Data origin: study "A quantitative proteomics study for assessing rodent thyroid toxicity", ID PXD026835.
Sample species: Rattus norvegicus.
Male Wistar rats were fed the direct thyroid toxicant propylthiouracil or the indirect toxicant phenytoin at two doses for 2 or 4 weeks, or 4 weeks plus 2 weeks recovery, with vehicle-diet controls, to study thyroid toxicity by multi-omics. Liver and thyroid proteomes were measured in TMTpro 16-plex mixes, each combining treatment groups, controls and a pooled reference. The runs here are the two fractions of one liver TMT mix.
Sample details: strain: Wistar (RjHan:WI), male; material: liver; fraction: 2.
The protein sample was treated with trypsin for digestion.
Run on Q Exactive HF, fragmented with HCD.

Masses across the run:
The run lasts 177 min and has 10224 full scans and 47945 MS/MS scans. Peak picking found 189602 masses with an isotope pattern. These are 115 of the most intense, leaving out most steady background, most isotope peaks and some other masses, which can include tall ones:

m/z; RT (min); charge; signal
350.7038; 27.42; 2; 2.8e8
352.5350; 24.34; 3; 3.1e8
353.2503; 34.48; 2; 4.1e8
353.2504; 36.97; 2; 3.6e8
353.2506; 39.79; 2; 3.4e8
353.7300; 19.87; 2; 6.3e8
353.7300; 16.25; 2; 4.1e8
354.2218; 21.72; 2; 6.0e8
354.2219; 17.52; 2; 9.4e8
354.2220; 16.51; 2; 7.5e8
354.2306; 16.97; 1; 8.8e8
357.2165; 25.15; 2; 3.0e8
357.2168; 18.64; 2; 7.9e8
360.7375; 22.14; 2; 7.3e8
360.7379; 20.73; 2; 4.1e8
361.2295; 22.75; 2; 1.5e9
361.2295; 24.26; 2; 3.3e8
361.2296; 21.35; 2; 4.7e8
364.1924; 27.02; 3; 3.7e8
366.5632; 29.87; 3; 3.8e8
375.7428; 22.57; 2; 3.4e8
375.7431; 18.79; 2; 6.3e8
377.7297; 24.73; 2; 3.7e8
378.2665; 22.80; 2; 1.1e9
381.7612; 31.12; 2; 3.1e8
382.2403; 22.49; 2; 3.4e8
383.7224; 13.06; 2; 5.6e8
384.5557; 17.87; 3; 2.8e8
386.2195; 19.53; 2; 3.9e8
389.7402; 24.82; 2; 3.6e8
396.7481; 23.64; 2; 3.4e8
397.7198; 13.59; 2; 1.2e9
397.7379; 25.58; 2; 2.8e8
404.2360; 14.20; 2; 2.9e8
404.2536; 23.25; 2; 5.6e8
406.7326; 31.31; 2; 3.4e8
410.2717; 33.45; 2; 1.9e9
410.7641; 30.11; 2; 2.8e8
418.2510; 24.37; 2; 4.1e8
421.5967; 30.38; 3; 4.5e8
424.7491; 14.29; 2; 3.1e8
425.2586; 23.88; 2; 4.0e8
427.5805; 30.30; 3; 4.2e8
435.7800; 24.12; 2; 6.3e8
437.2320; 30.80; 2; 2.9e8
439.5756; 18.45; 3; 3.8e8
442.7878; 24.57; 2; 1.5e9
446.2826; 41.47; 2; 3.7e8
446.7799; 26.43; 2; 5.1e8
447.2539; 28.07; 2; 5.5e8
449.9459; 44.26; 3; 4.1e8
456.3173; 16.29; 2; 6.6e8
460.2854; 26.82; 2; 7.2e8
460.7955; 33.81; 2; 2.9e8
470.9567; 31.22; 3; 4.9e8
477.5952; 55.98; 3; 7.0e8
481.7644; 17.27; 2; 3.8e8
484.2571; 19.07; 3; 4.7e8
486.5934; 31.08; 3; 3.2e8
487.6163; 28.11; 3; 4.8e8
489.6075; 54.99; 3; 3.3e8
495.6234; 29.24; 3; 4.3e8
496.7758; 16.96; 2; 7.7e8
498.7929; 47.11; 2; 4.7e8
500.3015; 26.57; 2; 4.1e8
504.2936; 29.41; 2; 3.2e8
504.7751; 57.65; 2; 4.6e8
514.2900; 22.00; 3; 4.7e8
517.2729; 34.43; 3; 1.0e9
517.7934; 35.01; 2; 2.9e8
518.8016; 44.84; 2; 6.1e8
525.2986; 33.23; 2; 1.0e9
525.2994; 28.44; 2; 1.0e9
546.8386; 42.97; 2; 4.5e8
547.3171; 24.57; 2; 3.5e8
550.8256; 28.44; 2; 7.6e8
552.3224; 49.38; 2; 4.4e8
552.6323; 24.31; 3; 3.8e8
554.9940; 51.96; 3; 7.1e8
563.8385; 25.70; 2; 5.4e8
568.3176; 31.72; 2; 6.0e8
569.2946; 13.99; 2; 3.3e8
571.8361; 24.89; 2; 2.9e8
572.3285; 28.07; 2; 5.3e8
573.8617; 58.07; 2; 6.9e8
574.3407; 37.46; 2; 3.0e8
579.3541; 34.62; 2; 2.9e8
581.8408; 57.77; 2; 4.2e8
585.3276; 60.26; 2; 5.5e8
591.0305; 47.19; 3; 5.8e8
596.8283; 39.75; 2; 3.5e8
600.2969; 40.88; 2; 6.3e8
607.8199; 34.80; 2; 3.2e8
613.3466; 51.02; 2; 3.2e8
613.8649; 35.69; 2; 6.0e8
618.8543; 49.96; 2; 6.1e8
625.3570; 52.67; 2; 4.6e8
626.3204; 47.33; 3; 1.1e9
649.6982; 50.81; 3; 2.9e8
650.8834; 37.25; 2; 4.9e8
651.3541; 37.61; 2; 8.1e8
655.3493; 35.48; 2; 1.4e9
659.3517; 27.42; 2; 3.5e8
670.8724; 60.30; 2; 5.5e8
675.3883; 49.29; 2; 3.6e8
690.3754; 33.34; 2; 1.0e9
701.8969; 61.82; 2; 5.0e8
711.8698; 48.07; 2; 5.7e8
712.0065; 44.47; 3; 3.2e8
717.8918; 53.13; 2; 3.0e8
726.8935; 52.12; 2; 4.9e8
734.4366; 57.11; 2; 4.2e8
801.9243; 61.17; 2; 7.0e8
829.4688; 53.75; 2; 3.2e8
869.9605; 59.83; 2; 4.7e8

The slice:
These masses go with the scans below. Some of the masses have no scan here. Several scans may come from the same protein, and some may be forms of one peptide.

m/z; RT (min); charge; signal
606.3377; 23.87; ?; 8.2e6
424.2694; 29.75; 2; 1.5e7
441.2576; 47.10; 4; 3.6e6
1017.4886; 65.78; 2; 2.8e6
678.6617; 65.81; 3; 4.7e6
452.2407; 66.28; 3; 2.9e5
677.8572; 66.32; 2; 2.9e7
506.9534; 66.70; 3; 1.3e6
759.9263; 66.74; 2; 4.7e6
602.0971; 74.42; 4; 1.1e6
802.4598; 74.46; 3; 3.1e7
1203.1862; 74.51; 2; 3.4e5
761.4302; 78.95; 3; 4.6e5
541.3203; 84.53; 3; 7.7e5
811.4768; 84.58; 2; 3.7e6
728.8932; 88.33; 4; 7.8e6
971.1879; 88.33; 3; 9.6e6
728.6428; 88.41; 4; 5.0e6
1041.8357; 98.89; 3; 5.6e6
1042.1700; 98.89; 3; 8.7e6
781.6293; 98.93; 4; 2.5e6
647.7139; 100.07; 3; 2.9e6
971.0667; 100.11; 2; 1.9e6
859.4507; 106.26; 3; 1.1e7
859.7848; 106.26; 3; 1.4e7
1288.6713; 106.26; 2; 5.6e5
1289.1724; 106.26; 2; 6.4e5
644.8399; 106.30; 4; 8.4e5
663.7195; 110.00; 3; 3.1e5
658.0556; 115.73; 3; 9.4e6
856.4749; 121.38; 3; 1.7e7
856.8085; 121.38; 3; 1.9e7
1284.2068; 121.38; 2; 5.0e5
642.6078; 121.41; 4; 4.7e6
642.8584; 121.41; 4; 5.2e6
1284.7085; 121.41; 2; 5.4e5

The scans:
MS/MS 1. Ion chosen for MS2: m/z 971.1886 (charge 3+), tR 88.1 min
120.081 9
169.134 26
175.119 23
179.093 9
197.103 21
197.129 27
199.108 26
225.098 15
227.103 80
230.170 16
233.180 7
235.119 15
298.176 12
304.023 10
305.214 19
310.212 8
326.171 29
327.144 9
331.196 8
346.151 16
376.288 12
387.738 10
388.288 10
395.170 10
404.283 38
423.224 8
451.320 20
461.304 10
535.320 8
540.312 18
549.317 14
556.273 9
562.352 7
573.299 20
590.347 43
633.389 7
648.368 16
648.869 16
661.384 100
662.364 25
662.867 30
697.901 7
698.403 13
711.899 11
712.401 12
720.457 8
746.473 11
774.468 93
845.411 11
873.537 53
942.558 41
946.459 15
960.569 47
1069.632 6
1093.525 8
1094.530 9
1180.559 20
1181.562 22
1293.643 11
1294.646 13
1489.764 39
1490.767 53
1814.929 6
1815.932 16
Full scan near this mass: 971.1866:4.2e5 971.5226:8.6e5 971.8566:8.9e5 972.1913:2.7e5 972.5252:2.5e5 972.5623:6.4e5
Ions assigned:
175.119	y1 +R
573.299	y5
845.411	y8 +GSQ
946.459	y9 +T
1093.525	y10 +F
1180.559	y11 +S
1293.643	y12 +I
1489.764	y14 +PV
1814.929	y17 +PEV
404.283	b1 +[TMTpro]-V
461.304	b2 +G
590.347	b3 +E
661.384	b4 +A
774.468	b5 +L
873.537	b6 +V
960.569	b7 +S
549.317	b8++ +H
662.364	b10++ +PE
711.899	b11++ +V
556.273	y5-NH3
942.558	b7-H2O
540.312	b8-H2O++
376.288	a1
562.352	a3
633.389	a4
746.473	a5
169.134	internal-VP-CO
197.103	internal-SH-CO
197.129	internal-VP
199.108	internal-PT
225.098	internal-SH
227.103	internal-PE
235.119	internal-HP
310.212	internal-PVI
326.171	internal-PEV
423.224	internal-PEVP
120.081	imm(F)
305.214	intact tag
662.867	b10++ iso1
712.401	b11++ iso1
1094.530	y10 iso1
1181.562	y11 iso1
1294.646	y12 iso1
1490.767	y14 iso1
Candidate sequences:
  [TMTpro]-VGEALVSHPEVPVISFTGSQPTAER [almost certain]

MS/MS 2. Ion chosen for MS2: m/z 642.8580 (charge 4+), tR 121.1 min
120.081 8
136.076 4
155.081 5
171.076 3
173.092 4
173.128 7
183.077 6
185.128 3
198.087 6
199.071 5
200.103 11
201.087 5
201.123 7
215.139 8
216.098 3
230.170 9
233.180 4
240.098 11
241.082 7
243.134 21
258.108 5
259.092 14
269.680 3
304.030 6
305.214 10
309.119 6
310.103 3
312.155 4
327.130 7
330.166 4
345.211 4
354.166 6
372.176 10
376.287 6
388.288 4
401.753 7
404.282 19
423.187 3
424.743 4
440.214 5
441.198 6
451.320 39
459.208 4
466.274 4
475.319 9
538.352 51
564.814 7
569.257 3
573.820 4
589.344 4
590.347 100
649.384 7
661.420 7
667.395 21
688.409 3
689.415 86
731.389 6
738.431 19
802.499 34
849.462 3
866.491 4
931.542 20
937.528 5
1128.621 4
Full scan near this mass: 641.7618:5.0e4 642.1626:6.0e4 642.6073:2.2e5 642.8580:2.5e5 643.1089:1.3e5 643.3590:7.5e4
Ions assigned:
451.320	y1 +K[TMTpro]
538.352	y2 +S
269.680	y2++
667.395	y3 +E
738.431	y4 +A
866.491	y5 +Q
937.528	y6 +A
404.282	b1 +[TMTpro]-V
475.319	b2 +A
590.347	b3 +D
689.415	b4 +V
802.499	b5 +L
931.542	b6 +E
649.384	y3-H2O
849.462	y5-NH3
424.743	y5-H2O++
1128.621	b8-H2O
376.287	a1
661.420	a4
173.092	internal-AE-CO
173.128	internal-SL-CO
183.077	internal-AE-H2O
185.128	internal-LA
198.087	internal-QS-H2O
200.103	internal-AQ
201.087	internal-AE
201.123	internal-SL
215.139	internal-LE-CO
216.098	internal-QS
240.098	internal-EQ-H2O
241.082	internal-EE-H2O
243.134	internal-LE
258.108	internal-EQ
259.092	internal-EE
312.155	internal-SLE-H2O
330.166	internal-SLE
354.166	internal-LEE-H2O
372.176	internal-LEE
459.208	internal-SLEE
305.214	intact tag
Candidate sequences:
  [TMTpro]-VADVLEQSLEELAQAESK[TMTpro] at M+1 [almost certain]

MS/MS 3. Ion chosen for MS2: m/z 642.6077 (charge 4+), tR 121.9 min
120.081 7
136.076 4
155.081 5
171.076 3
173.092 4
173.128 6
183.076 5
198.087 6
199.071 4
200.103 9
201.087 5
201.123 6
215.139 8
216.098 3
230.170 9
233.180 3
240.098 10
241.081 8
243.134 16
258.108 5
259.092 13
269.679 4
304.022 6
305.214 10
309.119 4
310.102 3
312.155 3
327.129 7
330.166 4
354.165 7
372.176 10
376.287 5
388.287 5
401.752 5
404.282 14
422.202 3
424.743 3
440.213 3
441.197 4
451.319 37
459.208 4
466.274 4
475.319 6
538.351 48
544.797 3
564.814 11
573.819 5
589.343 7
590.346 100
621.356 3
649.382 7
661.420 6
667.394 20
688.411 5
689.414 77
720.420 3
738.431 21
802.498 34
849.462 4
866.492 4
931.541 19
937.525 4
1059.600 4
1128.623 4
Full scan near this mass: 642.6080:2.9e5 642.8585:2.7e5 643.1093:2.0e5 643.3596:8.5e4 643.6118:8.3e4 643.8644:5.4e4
Ions assigned:
451.319	y1 +K[TMTpro]
538.351	y2 +S
269.679	y2++
667.394	y3 +E
738.431	y4 +A
866.492	y5 +Q
937.525	y6 +A
404.282	b1 +[TMTpro]-V
475.319	b2 +A
590.346	b3 +D
689.414	b4 +V
802.498	b5 +L
931.541	b6 +E
1059.600	b7 +Q
649.382	y3-H2O
720.420	y4-H2O
849.462	y5-NH3
424.743	y5-H2O++
1128.623	b8-H2O
376.287	a1
661.420	a4
173.092	internal-AE-CO
173.128	internal-SL-CO
183.076	internal-AE-H2O
198.087	internal-QS-H2O
200.103	internal-AQ
201.087	internal-AE
201.123	internal-SL
215.139	internal-LE-CO
216.098	internal-QS
240.098	internal-EQ-H2O
241.081	internal-EE-H2O
243.134	internal-LE
258.108	internal-EQ
259.092	internal-EE
312.155	internal-SLE-H2O
330.166	internal-SLE
354.165	internal-LEE-H2O
372.176	internal-LEE
459.208	internal-SLEE
305.214	intact tag
Candidate sequences:
  [TMTpro]-VADVLEQSLEELAQAESK[TMTpro] [almost certain]

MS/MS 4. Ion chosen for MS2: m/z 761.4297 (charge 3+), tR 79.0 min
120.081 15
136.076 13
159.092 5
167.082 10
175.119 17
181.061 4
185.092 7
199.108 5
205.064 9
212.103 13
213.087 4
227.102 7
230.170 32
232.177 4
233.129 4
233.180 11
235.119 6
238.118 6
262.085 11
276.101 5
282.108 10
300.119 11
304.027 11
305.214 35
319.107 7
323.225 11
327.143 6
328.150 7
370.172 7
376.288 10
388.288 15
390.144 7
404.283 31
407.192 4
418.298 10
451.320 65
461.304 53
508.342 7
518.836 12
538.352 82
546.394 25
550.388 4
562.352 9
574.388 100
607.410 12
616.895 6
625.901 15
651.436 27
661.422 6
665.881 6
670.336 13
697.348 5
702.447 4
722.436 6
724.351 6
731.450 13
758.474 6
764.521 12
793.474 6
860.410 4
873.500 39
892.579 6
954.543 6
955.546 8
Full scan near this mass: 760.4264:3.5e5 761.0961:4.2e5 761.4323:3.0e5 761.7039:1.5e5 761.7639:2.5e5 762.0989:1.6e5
Ions assigned:
451.320	y1 +K[TMTpro]
538.352	y2 +S
651.436	y3 +I
764.521	y4 +L
892.579	y6 +GA
404.283	b1 +[TMTpro]-V
461.304	b2 +G
574.388	b3 +I
758.474	b5 +PS
873.500	b6 +D
376.288	a1
546.394	a3
167.082	internal-PS-H2O
185.092	internal-PS
205.064	internal-M[Oxidation]G
213.087	internal-DP
262.085	internal-NM[Oxidation]
276.101	internal-M[Oxidation]GA
282.108	internal-PSD-H2O
300.119	internal-PSD
319.107	internal-NM[Oxidation]G
370.172	internal-PSAN
390.144	internal-ANM[Oxidation]G
305.214	intact tag
Candidate sequences:
  [TMTpro]-VGIPSDPSANM[Oxidation]GALISK[TMTpro] at M+1 [almost certain]

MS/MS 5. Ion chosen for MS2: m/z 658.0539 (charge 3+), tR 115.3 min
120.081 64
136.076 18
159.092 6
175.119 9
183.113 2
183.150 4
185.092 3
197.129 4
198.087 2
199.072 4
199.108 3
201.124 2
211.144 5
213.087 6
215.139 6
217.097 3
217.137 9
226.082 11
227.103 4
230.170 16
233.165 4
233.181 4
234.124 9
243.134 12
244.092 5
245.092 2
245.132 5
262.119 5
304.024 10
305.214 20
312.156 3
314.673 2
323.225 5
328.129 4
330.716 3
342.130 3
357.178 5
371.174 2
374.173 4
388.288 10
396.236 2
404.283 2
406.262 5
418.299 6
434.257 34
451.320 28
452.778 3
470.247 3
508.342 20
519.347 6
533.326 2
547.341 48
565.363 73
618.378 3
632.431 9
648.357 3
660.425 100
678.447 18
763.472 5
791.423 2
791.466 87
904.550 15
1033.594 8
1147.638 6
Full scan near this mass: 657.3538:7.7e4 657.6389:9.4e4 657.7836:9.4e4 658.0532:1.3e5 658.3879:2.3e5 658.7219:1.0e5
Ions assigned:
451.320	y1 +K[TMTpro]
508.342	y2 +G
565.363	y3 +G
678.447	y4 +I
434.257	b1 +[TMTpro]-E
547.341	b2 +L
660.425	b3 +L
791.466	b4 +M
904.550	b5 +L
1033.594	b6 +E
1147.638	b7 +N
648.357	y9-NH3++
406.262	a1
519.347	a2
632.431	a3
763.472	a4
215.139	internal-LE-CO
217.137	internal-LM-CO
226.082	internal-EN-H2O
234.124	internal-NF-CO
243.134	internal-LE
244.092	internal-EN
245.132	internal-LM
262.119	internal-NF
357.178	internal-LEN
374.173	internal-MLE
120.081	imm(F)
305.214	intact tag
Candidate sequences:
  [TMTpro]-ELLMLENFIGGK[TMTpro] [almost certain]

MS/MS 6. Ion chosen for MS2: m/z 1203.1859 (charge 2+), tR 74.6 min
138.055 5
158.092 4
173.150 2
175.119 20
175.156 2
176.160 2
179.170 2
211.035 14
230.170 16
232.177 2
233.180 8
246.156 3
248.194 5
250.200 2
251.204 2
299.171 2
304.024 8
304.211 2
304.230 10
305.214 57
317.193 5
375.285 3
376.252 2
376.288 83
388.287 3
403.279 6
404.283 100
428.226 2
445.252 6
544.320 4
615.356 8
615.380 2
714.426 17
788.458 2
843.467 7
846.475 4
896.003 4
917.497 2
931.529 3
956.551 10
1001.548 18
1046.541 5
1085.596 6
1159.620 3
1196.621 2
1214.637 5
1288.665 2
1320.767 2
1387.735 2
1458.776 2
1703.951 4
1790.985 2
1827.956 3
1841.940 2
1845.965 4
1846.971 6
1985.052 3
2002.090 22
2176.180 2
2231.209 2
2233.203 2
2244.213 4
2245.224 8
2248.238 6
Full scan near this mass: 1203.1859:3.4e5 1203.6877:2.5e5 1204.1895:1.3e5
Ions assigned:
175.119	y1 +R
246.156	y2 +A
317.193	y3 +A
445.252	y4 +Q
544.320	y5 +V
615.356	y6 +A
714.426	y7 +V
843.467	y8 +E
956.551	y9 +I
1085.596	y10 +E
1214.637	y11 +E
1703.951	y13 +GK[TMTpro]
2002.090	y16 +PNS
1001.548	y16++
404.283	b1 +[TMTpro]-V
615.380	b3 +PN
1320.767	b7
846.475	b10++ +EIE
896.003	b11++ +V
931.529	b12++ +A
158.092	y1-NH3
428.226	y4-NH3
1196.621	y11-H2O
1985.052	y16-NH3
376.288	a1
299.171	internal-AVQ
788.458	internal-PNSGK[TMTpro]
917.497	internal-PNSGK[TMTpro]E
305.214	intact tag
Candidate sequences:
  [TMTpro]-VPNSGK[TMTpro]EEIEVAVQAAR [almost certain]

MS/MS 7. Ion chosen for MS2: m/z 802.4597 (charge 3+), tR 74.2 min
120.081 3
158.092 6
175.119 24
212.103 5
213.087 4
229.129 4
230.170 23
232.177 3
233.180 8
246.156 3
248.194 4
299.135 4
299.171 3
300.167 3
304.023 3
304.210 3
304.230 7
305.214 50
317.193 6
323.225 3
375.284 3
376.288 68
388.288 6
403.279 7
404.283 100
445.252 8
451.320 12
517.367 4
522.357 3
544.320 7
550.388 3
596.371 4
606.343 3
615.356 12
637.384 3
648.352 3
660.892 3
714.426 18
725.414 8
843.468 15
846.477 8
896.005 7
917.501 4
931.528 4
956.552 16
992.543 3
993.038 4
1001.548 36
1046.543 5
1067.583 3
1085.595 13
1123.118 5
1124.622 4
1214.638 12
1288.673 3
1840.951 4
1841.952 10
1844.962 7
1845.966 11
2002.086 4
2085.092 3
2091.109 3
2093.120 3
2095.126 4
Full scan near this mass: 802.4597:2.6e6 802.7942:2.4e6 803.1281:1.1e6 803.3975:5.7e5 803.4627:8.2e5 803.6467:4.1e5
Same neutral mass as scan 6, in a different charge state and at about the same time. Recurring here: scan 6's y6, y7, y8, y9, y10, y11, y16 and y16++.
Ions assigned:
175.119	y1 +R
246.156	y2 +A
317.193	y3 +A
445.252	y4 +Q
544.320	y5 +V
615.356	y6 +A
714.426	y7 +V
843.468	y8 +E
956.552	y9 +I
1085.595	y10 +E
1214.638	y11 +E
2002.086	y16
1001.548	y16++
404.283	b1 +[TMTpro]-V
596.371	b6++
660.892	b7++ +E
725.414	b8++ +E
846.477	b10++ +IE
896.005	b11++ +V
931.528	b12++ +A
158.092	y1-NH3
229.129	y2-NH3
300.167	y3-NH3
1067.583	y10-H2O
992.543	y16-H2O++
993.038	y16-NH3++
376.288	a1
212.103	internal-PN
299.135	internal-PNS
299.171	internal-AVQ
917.501	internal-PNSGK[TMTpro]E
305.214	intact tag
Candidate sequences:
  [TMTpro]-VPNSGK[TMTpro]EEIEVAVQAAR [almost certain]

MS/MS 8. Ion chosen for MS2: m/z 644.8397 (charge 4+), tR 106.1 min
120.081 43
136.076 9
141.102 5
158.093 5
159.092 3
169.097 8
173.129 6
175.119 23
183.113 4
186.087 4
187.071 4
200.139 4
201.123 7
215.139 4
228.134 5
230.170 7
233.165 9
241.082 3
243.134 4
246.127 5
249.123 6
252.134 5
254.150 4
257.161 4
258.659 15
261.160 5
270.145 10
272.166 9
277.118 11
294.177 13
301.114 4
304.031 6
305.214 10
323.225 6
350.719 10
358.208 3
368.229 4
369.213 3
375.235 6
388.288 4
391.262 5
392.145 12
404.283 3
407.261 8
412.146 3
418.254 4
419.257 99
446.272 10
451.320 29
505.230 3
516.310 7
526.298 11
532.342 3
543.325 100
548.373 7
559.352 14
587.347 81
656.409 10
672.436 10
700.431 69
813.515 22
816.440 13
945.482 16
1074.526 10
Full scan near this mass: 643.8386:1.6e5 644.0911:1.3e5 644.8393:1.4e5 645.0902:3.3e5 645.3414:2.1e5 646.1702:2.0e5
Ions assigned:
175.119	y1 +R
375.235	y3 +TV
446.272	y4 +A
543.325	y5 +P
272.166	y5++
656.409	y6 +I
816.440	y7 +C[Carbamidomethyl]
945.482	y8 +E
1074.526	y9 +E
419.257	b1 +[TMTpro]-N
516.310	b2 +P
587.347	b3 +A
700.431	b4 +I
813.515	b5 +I
158.093	y1-NH3
257.161	y2-NH3
358.208	y3-NH3
526.298	y5-NH3
391.262	a1
559.352	a3
672.436	a4
141.102	internal-PA-CO
169.097	internal-PA
173.129	internal-TV-CO
183.113	internal-TV-H2O
186.087	internal-AN
187.071	internal-DA
200.139	internal-NL-CO
201.123	internal-TV
215.139	internal-LE-CO
228.134	internal-NL
233.165	internal-IF-CO
243.134	internal-LE
249.123	internal-FE-CO
252.134	internal-PAT-H2O
261.160	internal-IF
270.145	internal-PAT
277.118	internal-FE
301.114	internal-DAN
369.213	internal-PATV
392.145	internal-FED
505.230	internal-IFED
120.081	imm(F)
305.214	intact tag
Candidate sequences:
  [TMTpro]-NPAIIFEDANLEEC[Carbamidomethyl]IPATVR [almost certain]

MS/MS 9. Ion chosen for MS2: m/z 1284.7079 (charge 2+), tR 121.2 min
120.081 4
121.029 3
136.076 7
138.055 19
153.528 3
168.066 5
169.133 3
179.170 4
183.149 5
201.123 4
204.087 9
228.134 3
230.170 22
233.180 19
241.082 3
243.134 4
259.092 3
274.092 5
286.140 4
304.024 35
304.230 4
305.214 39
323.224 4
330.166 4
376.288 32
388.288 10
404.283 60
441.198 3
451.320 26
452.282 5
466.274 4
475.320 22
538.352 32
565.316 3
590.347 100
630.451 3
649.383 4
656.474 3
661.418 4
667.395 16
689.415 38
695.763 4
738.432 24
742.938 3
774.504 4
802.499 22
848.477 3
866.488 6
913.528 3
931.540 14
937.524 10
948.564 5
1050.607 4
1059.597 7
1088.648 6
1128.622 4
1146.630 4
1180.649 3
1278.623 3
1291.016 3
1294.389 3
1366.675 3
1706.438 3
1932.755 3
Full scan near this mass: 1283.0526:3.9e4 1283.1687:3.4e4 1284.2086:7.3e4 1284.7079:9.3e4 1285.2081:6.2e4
Ions assigned:
451.320	y1 +K[TMTpro]
538.352	y2 +S
667.395	y3 +E
738.432	y4 +A
866.488	y5 +Q
937.524	y6 +A
1050.607	y7 +L
404.283	b1 +[TMTpro]-V
475.320	b2 +A
590.347	b3 +D
689.415	b4 +V
802.499	b5 +L
931.540	b6 +E
1059.597	b7 +Q
1146.630	b8 +S
649.383	y3-H2O
848.477	y5-H2O
913.528	b6-H2O
1128.622	b8-H2O
376.288	a1
661.418	a4
774.504	a5
201.123	internal-SL
241.082	internal-EE-H2O
243.134	internal-LE
259.092	internal-EE
286.140	internal-ADV
330.166	internal-SLE
305.214	intact tag
Candidate sequences:
  [TMTpro]-VADVLEQSLEELAQAESK[TMTpro] at M+1 [almost certain]

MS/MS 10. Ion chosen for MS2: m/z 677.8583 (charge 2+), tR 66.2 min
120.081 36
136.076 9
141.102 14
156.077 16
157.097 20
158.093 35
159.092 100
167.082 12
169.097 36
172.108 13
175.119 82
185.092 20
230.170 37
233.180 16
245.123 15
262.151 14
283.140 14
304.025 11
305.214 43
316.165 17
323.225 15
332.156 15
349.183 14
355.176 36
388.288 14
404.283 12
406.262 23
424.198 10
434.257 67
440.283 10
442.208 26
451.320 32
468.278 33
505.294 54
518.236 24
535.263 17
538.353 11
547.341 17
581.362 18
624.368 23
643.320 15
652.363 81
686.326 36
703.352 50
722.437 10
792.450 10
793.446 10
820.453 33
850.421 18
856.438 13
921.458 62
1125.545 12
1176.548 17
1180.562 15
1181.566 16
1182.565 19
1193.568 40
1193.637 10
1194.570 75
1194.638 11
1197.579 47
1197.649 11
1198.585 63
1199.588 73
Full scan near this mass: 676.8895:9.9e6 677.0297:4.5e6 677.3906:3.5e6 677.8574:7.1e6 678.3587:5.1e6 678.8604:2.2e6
Ions assigned:
175.119	y1 +R
262.151	y2 +S
349.183	y3 +S
535.263	y4 +W
703.352	y6 +PA
850.421	y7 +F
921.458	y8 +A
434.257	b1 +[TMTpro]-E
505.294	b2 +A
652.363	b3 +F
820.453	b5 +PA
158.093	y1-NH3
245.123	y2-NH3
332.156	y3-NH3
518.236	y4-NH3
686.326	y6-NH3
406.262	a1
624.368	a3
141.102	internal-PA-CO
169.097	internal-PA
316.165	internal-AFP
355.176	internal-PAW
442.208	internal-PAWS
120.081	imm(F)
159.092	imm(W)
305.214	intact tag
Candidate sequences:
  [TMTpro]-EAFPAWSSR [almost certain]

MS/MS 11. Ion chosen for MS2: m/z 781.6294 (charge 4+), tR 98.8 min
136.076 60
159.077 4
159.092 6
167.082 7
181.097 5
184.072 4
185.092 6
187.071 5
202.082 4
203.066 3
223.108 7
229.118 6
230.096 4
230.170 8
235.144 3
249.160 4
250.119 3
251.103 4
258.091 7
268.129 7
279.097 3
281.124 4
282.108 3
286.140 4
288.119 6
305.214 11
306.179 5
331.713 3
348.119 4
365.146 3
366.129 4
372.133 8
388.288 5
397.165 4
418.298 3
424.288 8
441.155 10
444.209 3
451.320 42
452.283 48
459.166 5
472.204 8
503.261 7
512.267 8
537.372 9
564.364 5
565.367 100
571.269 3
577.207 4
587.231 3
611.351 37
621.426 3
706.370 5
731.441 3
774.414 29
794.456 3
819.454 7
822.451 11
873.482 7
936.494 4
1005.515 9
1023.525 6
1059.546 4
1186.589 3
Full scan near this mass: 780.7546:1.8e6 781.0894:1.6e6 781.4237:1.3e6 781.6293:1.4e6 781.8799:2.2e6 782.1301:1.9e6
Ions assigned:
451.320	y1 +K[TMTpro]
611.351	y2 +C[Carbamidomethyl]
306.179	y2++
774.414	y3 +Y
873.482	y4 +V
1059.546	y6 +GE
452.283	b1 +[TMTpro]-F
565.367	b2 +L
822.451	b4 +PC[Carbamidomethyl]
936.494	b5 +N
1023.525	b6 +S
1186.589	b7 +Y
1005.515	b6-H2O
424.288	a1
537.372	a2
794.456	a4
159.077	internal-TG
167.082	internal-PS-H2O
184.072	internal-NS-H2O
185.092	internal-PS
187.071	internal-GE
202.082	internal-NS
203.066	internal-DS
223.108	internal-SY-CO
229.118	internal-ID
230.096	internal-PC[Carbamidomethyl]-CO
251.103	internal-SY
258.091	internal-PC[Carbamidomethyl]
268.129	internal-PST-H2O
279.097	internal-YD
286.140	internal-PST
288.119	internal-TGE
348.119	internal-DSY-H2O
365.146	internal-NSY
366.129	internal-DSY
372.133	internal-PC[Carbamidomethyl]N
459.166	internal-PC[Carbamidomethyl]NS
472.204	internal-PSTGE
571.269	internal-PSTGEV
136.076	imm(Y)
305.214	intact tag
Candidate sequences:
  [TMTpro]-FLPC[Carbamidomethyl]NSYIDSYDPSTGEVYC[Carbamidomethyl]K[TMTpro] [almost certain]

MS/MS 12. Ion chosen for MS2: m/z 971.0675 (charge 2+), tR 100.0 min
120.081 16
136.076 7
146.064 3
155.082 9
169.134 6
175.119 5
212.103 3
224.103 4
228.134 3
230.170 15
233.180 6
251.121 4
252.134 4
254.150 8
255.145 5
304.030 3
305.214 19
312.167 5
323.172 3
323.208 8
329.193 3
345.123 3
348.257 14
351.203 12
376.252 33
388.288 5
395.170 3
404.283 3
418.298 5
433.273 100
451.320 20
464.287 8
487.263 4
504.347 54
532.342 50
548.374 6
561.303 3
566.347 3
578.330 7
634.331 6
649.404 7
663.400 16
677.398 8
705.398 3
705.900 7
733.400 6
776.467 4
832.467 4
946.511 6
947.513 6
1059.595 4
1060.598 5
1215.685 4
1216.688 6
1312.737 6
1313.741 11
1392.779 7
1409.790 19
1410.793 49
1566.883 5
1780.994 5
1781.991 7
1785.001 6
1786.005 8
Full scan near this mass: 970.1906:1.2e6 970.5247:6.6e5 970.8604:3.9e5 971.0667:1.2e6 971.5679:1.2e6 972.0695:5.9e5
Ions assigned:
175.119	y1 +R
329.193	y3 +GP
487.263	y5 +GT
634.331	y6 +F
733.400	y7 +V
832.467	y8 +V
946.511	y9 +N
1059.595	y10 +I
1215.685	y12 +GV
1312.737	y13 +P
1409.790	y14 +P
705.398	y14++
376.252	b1 +[TMTpro]-A
433.273	b2 +G
532.342	b3 +V
255.145	y2-NH3
312.167	y3-NH3
348.257	a1
504.347	a3
155.082	internal-PG
228.134	internal-IN
252.134	internal-PPG
254.150	internal-GVP
351.203	internal-GVPP
464.287	internal-PPGVI
578.330	internal-PPGVIN
120.081	imm(F)
305.214	intact tag
947.513	y9 iso1
1060.598	y10 iso1
1216.688	y12 iso1
Candidate sequences:
  [TMTpro]-AGVPPGVINVVFGTGPR [almost certain]

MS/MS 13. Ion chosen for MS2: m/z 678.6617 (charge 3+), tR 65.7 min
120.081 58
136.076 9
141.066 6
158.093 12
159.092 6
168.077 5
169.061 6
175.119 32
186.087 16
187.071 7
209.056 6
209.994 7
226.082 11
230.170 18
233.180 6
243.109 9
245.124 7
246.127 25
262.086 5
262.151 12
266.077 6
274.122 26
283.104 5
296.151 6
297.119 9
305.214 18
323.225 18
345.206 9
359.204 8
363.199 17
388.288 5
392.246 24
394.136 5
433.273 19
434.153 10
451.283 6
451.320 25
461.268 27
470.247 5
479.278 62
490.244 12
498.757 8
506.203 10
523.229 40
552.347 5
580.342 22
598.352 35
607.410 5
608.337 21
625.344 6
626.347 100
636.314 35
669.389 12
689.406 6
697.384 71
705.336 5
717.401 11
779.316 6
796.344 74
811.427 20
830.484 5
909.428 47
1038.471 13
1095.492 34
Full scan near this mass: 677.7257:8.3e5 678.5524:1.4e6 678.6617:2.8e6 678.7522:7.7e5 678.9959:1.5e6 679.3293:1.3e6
Ions assigned:
175.119	y1 +R
262.151	y2 +S
363.199	y3 +T
523.229	y4 +C[Carbamidomethyl]
636.314	y5 +L
796.344	y6 +C[Carbamidomethyl]
909.428	y7 +I
1038.471	y8 +E
1095.492	y9 +G
392.246	b1 +[TMTpro]-S
479.278	b2 +S
626.347	b3 +F
697.384	b4 +A
811.427	b5 +N
158.093	y1-NH3
245.124	y2-NH3
506.203	y4-NH3
779.316	y6-NH3
461.268	b2-H2O
608.337	b3-H2O
451.283	a2
598.352	a3
669.389	a4
169.061	internal-GE-H2O
186.087	internal-AN
187.071	internal-GE
243.109	internal-NQ
246.127	internal-IC[Carbamidomethyl]-CO
262.086	internal-C[Carbamidomethyl]T
274.122	internal-IC[Carbamidomethyl]
434.153	internal-C[Carbamidomethyl]LC[Carbamidomethyl]
120.081	imm(F)
305.214	intact tag
Candidate sequences:
  [TMTpro]-SSFANQGEIC[Carbamidomethyl]LC[Carbamidomethyl]TSR [almost certain]

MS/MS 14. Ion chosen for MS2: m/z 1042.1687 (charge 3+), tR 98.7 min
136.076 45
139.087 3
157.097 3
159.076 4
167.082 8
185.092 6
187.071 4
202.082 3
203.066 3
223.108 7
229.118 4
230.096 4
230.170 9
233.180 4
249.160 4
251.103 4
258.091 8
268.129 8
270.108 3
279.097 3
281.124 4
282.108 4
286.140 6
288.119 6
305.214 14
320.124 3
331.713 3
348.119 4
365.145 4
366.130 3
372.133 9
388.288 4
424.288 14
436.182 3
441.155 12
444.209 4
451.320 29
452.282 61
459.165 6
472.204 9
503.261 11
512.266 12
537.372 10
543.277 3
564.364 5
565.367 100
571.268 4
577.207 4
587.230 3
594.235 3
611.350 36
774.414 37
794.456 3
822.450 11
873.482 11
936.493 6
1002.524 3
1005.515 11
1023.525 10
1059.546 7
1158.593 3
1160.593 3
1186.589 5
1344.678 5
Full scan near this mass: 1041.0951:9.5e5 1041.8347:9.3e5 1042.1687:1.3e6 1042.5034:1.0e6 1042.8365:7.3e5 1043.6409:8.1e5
Ions assigned:
451.320	y1 +K[TMTpro]
611.350	y2 +C[Carbamidomethyl]
774.414	y3 +Y
873.482	y4 +V
1002.524	y5 +E
1059.546	y6 +G
1160.593	y7 +T
1344.678	y9 +PS
452.282	b1 +[TMTpro]-F
565.367	b2 +L
822.450	b4 +PC[Carbamidomethyl]
936.493	b5 +N
1023.525	b6 +S
1186.589	b7 +Y
1005.515	b6-H2O
424.288	a1
537.372	a2
794.456	a4
1158.593	a7
157.097	internal-PS-CO
159.076	internal-TG
167.082	internal-PS-H2O
185.092	internal-PS
187.071	internal-GE
202.082	internal-NS
203.066	internal-DS
223.108	internal-SY-CO
229.118	internal-ID
230.096	internal-PC[Carbamidomethyl]-CO
251.103	internal-SY
258.091	internal-PC[Carbamidomethyl]
268.129	internal-PST-H2O
270.108	internal-TGE-H2O
279.097	internal-YD
286.140	internal-PST
288.119	internal-TGE
348.119	internal-DSY-H2O
365.145	internal-NSY
366.130	internal-DSY
372.133	internal-PC[Carbamidomethyl]N
459.165	internal-PC[Carbamidomethyl]NS
472.204	internal-PSTGE
571.268	internal-PSTGEV
136.076	imm(Y)
305.214	intact tag
Candidate sequences:
  [TMTpro]-FLPC[Carbamidomethyl]NSYIDSYDPSTGEVYC[Carbamidomethyl]K[TMTpro] at M+1 [almost certain]

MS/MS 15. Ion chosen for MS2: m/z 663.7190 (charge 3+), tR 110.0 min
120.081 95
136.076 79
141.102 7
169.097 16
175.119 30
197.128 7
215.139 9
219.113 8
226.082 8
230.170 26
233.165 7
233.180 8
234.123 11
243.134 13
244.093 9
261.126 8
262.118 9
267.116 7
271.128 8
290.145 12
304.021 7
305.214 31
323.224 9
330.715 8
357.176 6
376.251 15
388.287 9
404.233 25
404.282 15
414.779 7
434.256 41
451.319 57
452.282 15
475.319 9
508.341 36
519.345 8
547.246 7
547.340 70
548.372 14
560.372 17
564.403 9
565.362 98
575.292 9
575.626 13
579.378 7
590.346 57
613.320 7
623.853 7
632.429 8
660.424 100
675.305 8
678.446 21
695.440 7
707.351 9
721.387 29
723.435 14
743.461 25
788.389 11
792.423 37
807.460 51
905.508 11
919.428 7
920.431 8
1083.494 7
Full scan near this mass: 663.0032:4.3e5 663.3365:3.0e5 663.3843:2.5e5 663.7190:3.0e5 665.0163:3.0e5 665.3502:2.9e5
Ions assigned:
451.319	y1 +K[TMTpro]
508.341	y2 +G
565.362	y3 +G
678.446	y4 +I
434.256	b1 +[TMTpro]-E
547.340	b2 +L
660.424	b3 +L
807.460	b4 +M[Oxidation]
743.461	b4-CH4SO
519.345	a2
632.429	a3
215.139	internal-LE-CO
226.082	internal-EN-H2O
234.123	internal-NF-CO
243.134	internal-LE
244.093	internal-EN
261.126	internal-LM[Oxidation]
262.118	internal-NF
357.176	internal-LEN
120.081	imm(F)
305.214	intact tag
Candidate sequences:
  [TMTpro]-ELLM[Oxidation]LENFIGGK[TMTpro] at M+1 [almost certain]

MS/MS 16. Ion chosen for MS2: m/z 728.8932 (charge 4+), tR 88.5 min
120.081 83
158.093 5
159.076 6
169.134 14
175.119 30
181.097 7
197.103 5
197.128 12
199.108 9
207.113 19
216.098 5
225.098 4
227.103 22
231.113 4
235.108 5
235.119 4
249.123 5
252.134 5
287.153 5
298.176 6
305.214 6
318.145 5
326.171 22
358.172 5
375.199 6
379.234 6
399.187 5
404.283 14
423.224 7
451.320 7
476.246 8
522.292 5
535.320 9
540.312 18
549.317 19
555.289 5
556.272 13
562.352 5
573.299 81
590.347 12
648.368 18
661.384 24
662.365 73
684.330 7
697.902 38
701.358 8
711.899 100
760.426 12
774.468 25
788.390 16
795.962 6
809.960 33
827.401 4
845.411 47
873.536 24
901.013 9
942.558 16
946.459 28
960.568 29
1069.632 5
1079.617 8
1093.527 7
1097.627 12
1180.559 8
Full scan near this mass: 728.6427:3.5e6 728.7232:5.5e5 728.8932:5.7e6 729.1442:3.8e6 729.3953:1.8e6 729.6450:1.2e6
Ions assigned:
175.119	y1 +R
375.199	y3 +AE
476.246	y4 +T
573.299	y5 +P
287.153	y5++
701.358	y6 +Q
788.390	y7 +S
845.411	y8 +G
946.459	y9 +T
1093.527	y10 +F
1180.559	y11 +S
404.283	b1 +[TMTpro]-V
590.347	b3 +GE
661.384	b4 +A
774.468	b5 +L
873.536	b6 +V
960.568	b7 +S
1097.627	b8 +H
549.317	b8++
662.365	b10++ +PE
711.899	b11++ +V
760.426	b12++ +P
809.960	b13++ +V
158.093	y1-NH3
358.172	y3-NH3
555.289	y5-H2O
556.272	y5-NH3
684.330	y6-NH3
827.401	y8-H2O
942.558	b7-H2O
1079.617	b8-H2O
540.312	b8-H2O++
901.013	b15-H2O++
562.352	a3
1069.632	a8
159.076	internal-TG
169.134	internal-VP-CO
181.097	internal-PT-H2O
197.103	internal-SH-CO
197.128	internal-VP
199.108	internal-PT
207.113	internal-SF-CO
216.098	internal-SQ
225.098	internal-SH
227.103	internal-PE
231.113	internal-FT-H2O
235.108	internal-SF
235.119	internal-HP
249.123	internal-FT
326.171	internal-PEV
399.187	internal-PTAE
423.224	internal-PEVP
522.292	internal-PEVPV
120.081	imm(F)
305.214	intact tag
Candidate sequences:
  [TMTpro]-VGEALVSHPEVPVISFTGSQPTAER at M+1 [almost certain]

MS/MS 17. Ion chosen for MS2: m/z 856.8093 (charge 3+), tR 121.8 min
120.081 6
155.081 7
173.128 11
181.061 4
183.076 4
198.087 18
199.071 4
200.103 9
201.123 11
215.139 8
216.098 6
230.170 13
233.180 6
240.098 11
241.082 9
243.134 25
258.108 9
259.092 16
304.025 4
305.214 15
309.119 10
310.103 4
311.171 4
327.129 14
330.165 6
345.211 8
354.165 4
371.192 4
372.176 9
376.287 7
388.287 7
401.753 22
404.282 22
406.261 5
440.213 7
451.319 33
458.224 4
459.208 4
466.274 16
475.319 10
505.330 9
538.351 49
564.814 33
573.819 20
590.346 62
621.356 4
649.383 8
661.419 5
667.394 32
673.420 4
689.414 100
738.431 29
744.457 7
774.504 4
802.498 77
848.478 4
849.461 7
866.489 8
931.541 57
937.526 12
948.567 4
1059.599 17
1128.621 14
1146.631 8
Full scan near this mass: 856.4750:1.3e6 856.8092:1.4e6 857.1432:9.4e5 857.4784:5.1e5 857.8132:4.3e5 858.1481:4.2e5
Ions assigned:
451.319	y1 +K[TMTpro]
538.351	y2 +S
667.394	y3 +E
738.431	y4 +A
866.489	y5 +Q
937.526	y6 +A
404.282	b1 +[TMTpro]-V
475.319	b2 +A
590.346	b3 +D
689.414	b4 +V
802.498	b5 +L
931.541	b6 +E
1059.599	b7 +Q
1146.631	b8 +S
649.383	y3-H2O
848.478	y5-H2O
849.461	y5-NH3
1128.621	b8-H2O
376.287	a1
661.419	a4
774.504	a5
173.128	internal-SL-CO
198.087	internal-QS-H2O
200.103	internal-AQ
201.123	internal-SL
215.139	internal-LE-CO
216.098	internal-QS
240.098	internal-EQ-H2O
241.082	internal-EE-H2O
243.134	internal-LE
258.108	internal-EQ
259.092	internal-EE
330.165	internal-SLE
354.165	internal-LEE-H2O
371.192	internal-LEQ
372.176	internal-LEE
458.224	internal-LEQS
459.208	internal-SLEE
305.214	intact tag
Candidate sequences:
  [TMTpro]-VADVLEQSLEELAQAESK[TMTpro] at M+1 [almost certain]

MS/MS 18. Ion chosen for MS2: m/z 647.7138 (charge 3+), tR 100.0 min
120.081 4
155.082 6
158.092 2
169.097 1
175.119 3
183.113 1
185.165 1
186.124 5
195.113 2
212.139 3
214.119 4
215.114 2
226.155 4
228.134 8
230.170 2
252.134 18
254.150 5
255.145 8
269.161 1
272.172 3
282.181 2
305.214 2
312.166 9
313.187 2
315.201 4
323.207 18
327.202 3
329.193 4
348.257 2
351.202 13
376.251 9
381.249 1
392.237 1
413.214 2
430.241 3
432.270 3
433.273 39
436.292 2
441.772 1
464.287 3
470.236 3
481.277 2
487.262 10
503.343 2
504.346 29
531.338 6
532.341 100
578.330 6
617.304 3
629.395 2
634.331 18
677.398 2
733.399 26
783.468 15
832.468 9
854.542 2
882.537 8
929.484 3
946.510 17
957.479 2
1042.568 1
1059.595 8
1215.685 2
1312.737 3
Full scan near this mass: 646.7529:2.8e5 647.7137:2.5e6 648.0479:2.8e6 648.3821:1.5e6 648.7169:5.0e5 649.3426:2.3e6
Same neutral mass as scan 12, at another charge and at about the same time. Recurring here: that scan's y5, y6, y7, y8, y9, y10, y12 and y13.
Ions assigned:
175.119	y1 +R
272.172	y2 +P
329.193	y3 +G
430.241	y4 +T
487.262	y5 +G
634.331	y6 +F
733.399	y7 +V
832.468	y8 +V
946.510	y9 +N
1059.595	y10 +I
1215.685	y12 +GV
1312.737	y13 +P
376.251	b1 +[TMTpro]-A
433.273	b2 +G
532.341	b3 +V
629.395	b4 +P
783.468	b6 +PG
882.537	b7 +V
158.092	y1-NH3
255.145	y2-NH3
312.166	y3-NH3
413.214	y4-NH3
470.236	y5-NH3
617.304	y6-NH3
929.484	y9-NH3
1042.568	y10-NH3
348.257	a1
504.346	a3
854.542	a7
155.082	internal-PG
186.124	internal-NV-CO
195.113	internal-PP
214.119	internal-NV
228.134	internal-IN
252.134	internal-PPG
254.150	internal-GVP
313.187	internal-NVV
327.202	internal-VIN
351.202	internal-GVPP
464.287	internal-PPGVI
481.277	internal-PGVIN
578.330	internal-PPGVIN
120.081	imm(F)
305.214	intact tag
Candidate sequences:
  [TMTpro]-AGVPPGVINVVFGTGPR [almost certain]

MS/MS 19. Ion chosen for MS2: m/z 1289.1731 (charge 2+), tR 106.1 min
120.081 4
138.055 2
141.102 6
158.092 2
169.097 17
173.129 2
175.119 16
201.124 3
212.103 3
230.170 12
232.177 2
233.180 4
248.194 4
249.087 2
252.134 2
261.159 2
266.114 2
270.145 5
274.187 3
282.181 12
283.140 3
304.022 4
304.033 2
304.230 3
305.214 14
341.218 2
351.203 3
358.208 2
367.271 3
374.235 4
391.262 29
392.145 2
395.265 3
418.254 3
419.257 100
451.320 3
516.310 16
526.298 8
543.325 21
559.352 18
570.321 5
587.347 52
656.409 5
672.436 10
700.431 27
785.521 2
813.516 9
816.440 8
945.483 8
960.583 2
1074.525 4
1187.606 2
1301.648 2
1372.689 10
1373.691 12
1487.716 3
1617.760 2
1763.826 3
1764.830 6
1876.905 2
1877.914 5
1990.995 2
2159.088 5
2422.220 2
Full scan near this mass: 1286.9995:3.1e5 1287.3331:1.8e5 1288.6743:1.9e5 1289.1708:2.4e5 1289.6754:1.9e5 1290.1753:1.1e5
Ions assigned:
175.119	y1 +R
274.187	y2 +V
543.325	y5 +PAT
656.409	y6 +I
816.440	y7 +C[Carbamidomethyl]
945.483	y8 +E
1074.525	y9 +E
1187.606	y10 +L
1301.648	y11 +N
1372.689	y12 +A
1487.716	y13 +D
1763.826	y15 +FE
1876.905	y16 +I
419.257	b1 +[TMTpro]-N
516.310	b2 +P
587.347	b3 +A
700.431	b4 +I
813.516	b5 +I
960.583	b6 +F
158.092	y1-NH3
358.208	y3-NH3
526.298	y5-NH3
570.321	b3-NH3
391.262	a1
559.352	a3
672.436	a4
785.521	a5
141.102	internal-PA-CO
169.097	internal-PA
173.129	internal-TV-CO
201.124	internal-TV
252.134	internal-PAT-H2O
261.159	internal-IF
270.145	internal-PAT
282.181	internal-PAI
392.145	internal-FED
395.265	internal-PAII
120.081	imm(F)
305.214	intact tag
1373.691	y12 iso1
1764.830	y15 iso1
1877.914	y16 iso1
Candidate sequences:
  [TMTpro]-NPAIIFEDANLEEC[Carbamidomethyl]IPATVR at M+1 [almost certain]

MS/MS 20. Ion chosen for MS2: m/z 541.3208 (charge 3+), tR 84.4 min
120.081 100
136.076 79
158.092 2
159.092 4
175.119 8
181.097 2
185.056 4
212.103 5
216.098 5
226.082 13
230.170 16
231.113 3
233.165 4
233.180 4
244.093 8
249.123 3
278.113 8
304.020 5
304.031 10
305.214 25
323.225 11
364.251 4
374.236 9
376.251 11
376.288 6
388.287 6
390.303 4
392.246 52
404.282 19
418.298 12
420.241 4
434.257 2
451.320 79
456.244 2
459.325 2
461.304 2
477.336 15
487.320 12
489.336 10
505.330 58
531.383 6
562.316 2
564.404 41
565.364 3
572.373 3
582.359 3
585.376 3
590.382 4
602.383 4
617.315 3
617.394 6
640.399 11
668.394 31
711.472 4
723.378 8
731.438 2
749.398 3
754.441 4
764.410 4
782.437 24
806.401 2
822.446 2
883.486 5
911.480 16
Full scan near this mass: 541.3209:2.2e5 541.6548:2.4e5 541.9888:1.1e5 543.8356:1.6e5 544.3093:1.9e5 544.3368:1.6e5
Ions assigned:
451.320	y1 +K[TMTpro]
564.404	y2 +L
711.472	y3 +F
392.246	b1 +[TMTpro]-S
505.330	b2 +I
668.394	b3 +Y
782.437	b4 +N
911.480	b5 +E
487.320	b2-H2O
364.251	a1
477.336	a2
640.399	a3
754.441	a4
883.486	a5
216.098	internal-NE-CO
226.082	internal-NE-H2O
244.093	internal-NE
278.113	internal-YN
120.081	imm(F)
136.076	imm(Y)
305.214	intact tag
Candidate sequences:
  [TMTpro]-SIYNEFLK[TMTpro] [almost certain]

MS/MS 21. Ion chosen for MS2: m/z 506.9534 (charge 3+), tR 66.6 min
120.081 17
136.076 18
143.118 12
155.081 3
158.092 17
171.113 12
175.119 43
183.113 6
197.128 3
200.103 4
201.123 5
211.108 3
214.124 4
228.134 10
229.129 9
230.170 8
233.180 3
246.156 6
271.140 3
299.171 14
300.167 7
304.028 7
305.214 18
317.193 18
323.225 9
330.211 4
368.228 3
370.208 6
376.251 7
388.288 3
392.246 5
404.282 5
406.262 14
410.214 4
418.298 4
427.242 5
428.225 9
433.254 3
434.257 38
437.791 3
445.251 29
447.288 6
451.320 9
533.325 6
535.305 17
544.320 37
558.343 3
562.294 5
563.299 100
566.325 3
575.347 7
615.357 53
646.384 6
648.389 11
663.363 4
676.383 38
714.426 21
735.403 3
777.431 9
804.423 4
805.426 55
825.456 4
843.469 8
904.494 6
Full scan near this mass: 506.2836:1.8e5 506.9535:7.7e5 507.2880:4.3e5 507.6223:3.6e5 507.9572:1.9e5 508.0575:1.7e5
Against scan 6, the neutral mass is about 886.52 Da lighter. Recurring here: scan 6's y1, y2, y3, y4, y5, y6, y7 and y8. Moved by the same mass: that scan's b7 to 434.257 (b1 here).
Ions assigned:
175.119	y1 +R
246.156	y2 +A
317.193	y3 +A
445.251	y4 +Q
544.320	y5 +V
615.357	y6 +A
714.426	y7 +V
843.469	y8 +E
434.257	b1 +[TMTpro]-E
563.299	b2 +E
676.383	b3 +I
805.426	b4 +E
904.494	b5 +V
158.092	y1-NH3
229.129	y2-NH3
300.167	y3-NH3
427.242	y4-H2O
428.225	y4-NH3
825.456	y8-H2O
406.262	a1
535.305	a2
648.389	a3
777.431	a4
143.118	internal-VA-CO
171.113	internal-VA
200.103	internal-QA
228.134	internal-VQ
271.140	internal-QAA
299.171	internal-AVQ
370.208	internal-AVQA
305.214	intact tag
Candidate sequences:
  [TMTpro]-EEIEVAVQAAR [almost certain]

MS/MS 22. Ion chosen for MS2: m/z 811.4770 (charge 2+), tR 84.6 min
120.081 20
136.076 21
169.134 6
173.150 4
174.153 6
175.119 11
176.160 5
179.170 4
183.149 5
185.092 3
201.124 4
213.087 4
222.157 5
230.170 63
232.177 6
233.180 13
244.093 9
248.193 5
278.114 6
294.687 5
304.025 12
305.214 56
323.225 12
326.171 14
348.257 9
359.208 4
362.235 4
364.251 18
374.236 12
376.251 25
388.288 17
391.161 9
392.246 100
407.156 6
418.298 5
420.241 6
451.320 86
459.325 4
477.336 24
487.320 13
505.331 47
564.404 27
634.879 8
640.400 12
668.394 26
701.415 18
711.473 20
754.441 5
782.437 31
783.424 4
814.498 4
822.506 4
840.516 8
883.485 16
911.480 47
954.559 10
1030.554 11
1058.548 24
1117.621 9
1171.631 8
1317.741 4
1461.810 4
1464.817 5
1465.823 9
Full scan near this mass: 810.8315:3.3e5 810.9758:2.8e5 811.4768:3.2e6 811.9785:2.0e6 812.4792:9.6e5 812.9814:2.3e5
The same neutral mass as scan 20, at another charge and at about the same time. Recurring here: that scan's b1, b2, b3, b4, b5, y1, y2 and y3.
Ions assigned:
451.320	y1 +K[TMTpro]
564.404	y2 +L
711.473	y3 +F
840.516	y4 +E
954.559	y5 +N
1117.621	y6 +Y
392.246	b1 +[TMTpro]-S
505.331	b2 +I
668.394	b3 +Y
782.437	b4 +N
911.480	b5 +E
1058.548	b6 +F
1171.631	b7 +L
822.506	y4-H2O
487.320	b2-H2O
364.251	a1
477.336	a2
640.400	a3
754.441	a4
883.485	a5
1030.554	a6
244.093	internal-NE
278.114	internal-YN
391.161	internal-NEF
407.156	internal-YNE
120.081	imm(F)
136.076	imm(Y)
305.214	intact tag
Candidate sequences:
  [TMTpro]-SIYNEFLK[TMTpro] [almost certain]

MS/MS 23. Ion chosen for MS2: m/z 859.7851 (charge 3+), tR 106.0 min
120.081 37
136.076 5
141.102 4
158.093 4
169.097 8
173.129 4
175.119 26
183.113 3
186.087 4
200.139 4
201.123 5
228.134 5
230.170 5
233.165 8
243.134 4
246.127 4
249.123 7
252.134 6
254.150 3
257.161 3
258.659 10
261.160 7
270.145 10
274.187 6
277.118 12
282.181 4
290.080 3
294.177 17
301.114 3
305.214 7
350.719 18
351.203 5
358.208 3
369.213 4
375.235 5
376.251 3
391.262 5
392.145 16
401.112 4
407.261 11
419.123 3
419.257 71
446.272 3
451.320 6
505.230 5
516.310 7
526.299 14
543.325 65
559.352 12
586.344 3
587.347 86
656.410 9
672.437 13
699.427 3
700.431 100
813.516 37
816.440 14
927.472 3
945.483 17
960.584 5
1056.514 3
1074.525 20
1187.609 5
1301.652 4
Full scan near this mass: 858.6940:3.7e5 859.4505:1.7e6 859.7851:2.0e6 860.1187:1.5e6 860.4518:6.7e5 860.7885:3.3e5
Ions assigned:
175.119	y1 +R
274.187	y2 +V
375.235	y3 +T
446.272	y4 +A
543.325	y5 +P
656.410	y6 +I
816.440	y7 +C[Carbamidomethyl]
945.483	y8 +E
1074.525	y9 +E
1187.609	y10 +L
1301.652	y11 +N
419.257	b1 +[TMTpro]-N
516.310	b2 +P
587.347	b3 +A
700.431	b4 +I
813.516	b5 +I
960.584	b6 +F
158.093	y1-NH3
257.161	y2-NH3
358.208	y3-NH3
526.299	y5-NH3
927.472	y8-H2O
1056.514	y9-H2O
391.262	a1
559.352	a3
672.437	a4
141.102	internal-PA-CO
169.097	internal-PA
173.129	internal-TV-CO
183.113	internal-TV-H2O
186.087	internal-AN
200.139	internal-NL-CO
201.123	internal-TV
228.134	internal-NL
233.165	internal-IF-CO
243.134	internal-LE
249.123	internal-FE-CO
252.134	internal-PAT-H2O
261.160	internal-IF
270.145	internal-PAT
277.118	internal-FE
282.181	internal-PAI
290.080	internal-EC[Carbamidomethyl]
301.114	internal-DAN
369.213	internal-PATV
392.145	internal-FED
401.112	internal-EEC[Carbamidomethyl]-H2O
419.123	internal-EEC[Carbamidomethyl]
505.230	internal-IFED
120.081	imm(F)
305.214	intact tag
Candidate sequences:
  [TMTpro]-NPAIIFEDANLEEC[Carbamidomethyl]IPATVR at M+1 [almost certain]

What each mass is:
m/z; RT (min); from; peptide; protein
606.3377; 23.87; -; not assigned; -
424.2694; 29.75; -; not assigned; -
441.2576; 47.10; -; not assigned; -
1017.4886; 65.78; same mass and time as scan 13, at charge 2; [TMTpro]-SSFANQGEIC[Carbamidomethyl]LC[Carbamidomethyl]TSR; Aldh8a1
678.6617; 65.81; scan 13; [TMTpro]-SSFANQGEIC[Carbamidomethyl]LC[Carbamidomethyl]TSR; Aldh8a1
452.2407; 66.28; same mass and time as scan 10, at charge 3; [TMTpro]-EAFPAWSSR; Aldh8a1
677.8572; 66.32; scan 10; [TMTpro]-EAFPAWSSR; Aldh8a1
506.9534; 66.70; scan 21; [TMTpro]-EEIEVAVQAAR; Aldh8a1
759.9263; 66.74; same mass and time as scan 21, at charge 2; [TMTpro]-EEIEVAVQAAR; Aldh8a1
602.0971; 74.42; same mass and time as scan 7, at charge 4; [TMTpro]-VPNSGK[TMTpro]EEIEVAVQAAR; Aldh8a1
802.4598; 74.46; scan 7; [TMTpro]-VPNSGK[TMTpro]EEIEVAVQAAR; Aldh8a1
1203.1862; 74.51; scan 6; [TMTpro]-VPNSGK[TMTpro]EEIEVAVQAAR; Aldh8a1
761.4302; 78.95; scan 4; [TMTpro]-VGIPSDPSANM[Oxidation]GALISK[TMTpro] at M+1; Aldh8a1
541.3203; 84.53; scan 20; [TMTpro]-SIYNEFLK[TMTpro]; Aldh8a1
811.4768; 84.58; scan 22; [TMTpro]-SIYNEFLK[TMTpro]; Aldh8a1
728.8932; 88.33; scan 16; [TMTpro]-VGEALVSHPEVPVISFTGSQPTAER at M+1; Aldh8a1
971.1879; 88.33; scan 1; [TMTpro]-VGEALVSHPEVPVISFTGSQPTAER; Aldh8a1
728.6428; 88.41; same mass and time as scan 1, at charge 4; [TMTpro]-VGEALVSHPEVPVISFTGSQPTAER; Aldh8a1
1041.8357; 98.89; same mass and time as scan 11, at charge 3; [TMTpro]-FLPC[Carbamidomethyl]NSYIDSYDPSTGEVYC[Carbamidomethyl]K[TMTpro]; Aldh8a1
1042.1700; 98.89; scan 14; [TMTpro]-FLPC[Carbamidomethyl]NSYIDSYDPSTGEVYC[Carbamidomethyl]K[TMTpro] at M+1; Aldh8a1
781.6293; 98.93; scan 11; [TMTpro]-FLPC[Carbamidomethyl]NSYIDSYDPSTGEVYC[Carbamidomethyl]K[TMTpro]; Aldh8a1
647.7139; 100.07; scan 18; [TMTpro]-AGVPPGVINVVFGTGPR; Aldh8a1
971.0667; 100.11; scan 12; [TMTpro]-AGVPPGVINVVFGTGPR; Aldh8a1
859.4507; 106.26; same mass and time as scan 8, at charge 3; [TMTpro]-NPAIIFEDANLEEC[Carbamidomethyl]IPATVR; Aldh8a1
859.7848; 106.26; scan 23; [TMTpro]-NPAIIFEDANLEEC[Carbamidomethyl]IPATVR at M+1; Aldh8a1
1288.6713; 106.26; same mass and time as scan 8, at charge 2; [TMTpro]-NPAIIFEDANLEEC[Carbamidomethyl]IPATVR; Aldh8a1
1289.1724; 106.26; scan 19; [TMTpro]-NPAIIFEDANLEEC[Carbamidomethyl]IPATVR at M+1; Aldh8a1
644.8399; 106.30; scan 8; [TMTpro]-NPAIIFEDANLEEC[Carbamidomethyl]IPATVR; Aldh8a1
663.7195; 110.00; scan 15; [TMTpro]-ELLM[Oxidation]LENFIGGK[TMTpro] at M+1; Aldh8a1
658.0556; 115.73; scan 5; [TMTpro]-ELLMLENFIGGK[TMTpro]; Aldh8a1
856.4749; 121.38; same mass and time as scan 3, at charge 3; [TMTpro]-VADVLEQSLEELAQAESK[TMTpro]; Aldh8a1
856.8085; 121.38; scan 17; [TMTpro]-VADVLEQSLEELAQAESK[TMTpro] at M+1; Aldh8a1
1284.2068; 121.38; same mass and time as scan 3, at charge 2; [TMTpro]-VADVLEQSLEELAQAESK[TMTpro]; Aldh8a1
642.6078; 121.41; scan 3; [TMTpro]-VADVLEQSLEELAQAESK[TMTpro]; Aldh8a1
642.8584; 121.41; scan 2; [TMTpro]-VADVLEQSLEELAQAESK[TMTpro] at M+1; Aldh8a1
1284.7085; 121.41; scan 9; [TMTpro]-VADVLEQSLEELAQAESK[TMTpro] at M+1; Aldh8a1

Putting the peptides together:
- Scans 1, 2, 3, 4, 5, 6, 7, 8, 9, 10, 11, 12, 13, 14, 15, 16, 17, 18, 19, 20, 21, 22 and 23: 12 peptides of 2-aminomuconic semialdehyde dehydrogenase (Aldh8a1, D3ZXY4). These scans cover residues 6-64, 76-93, 197-238, 258-292, 298-305 and 316-332 of its 487 residues.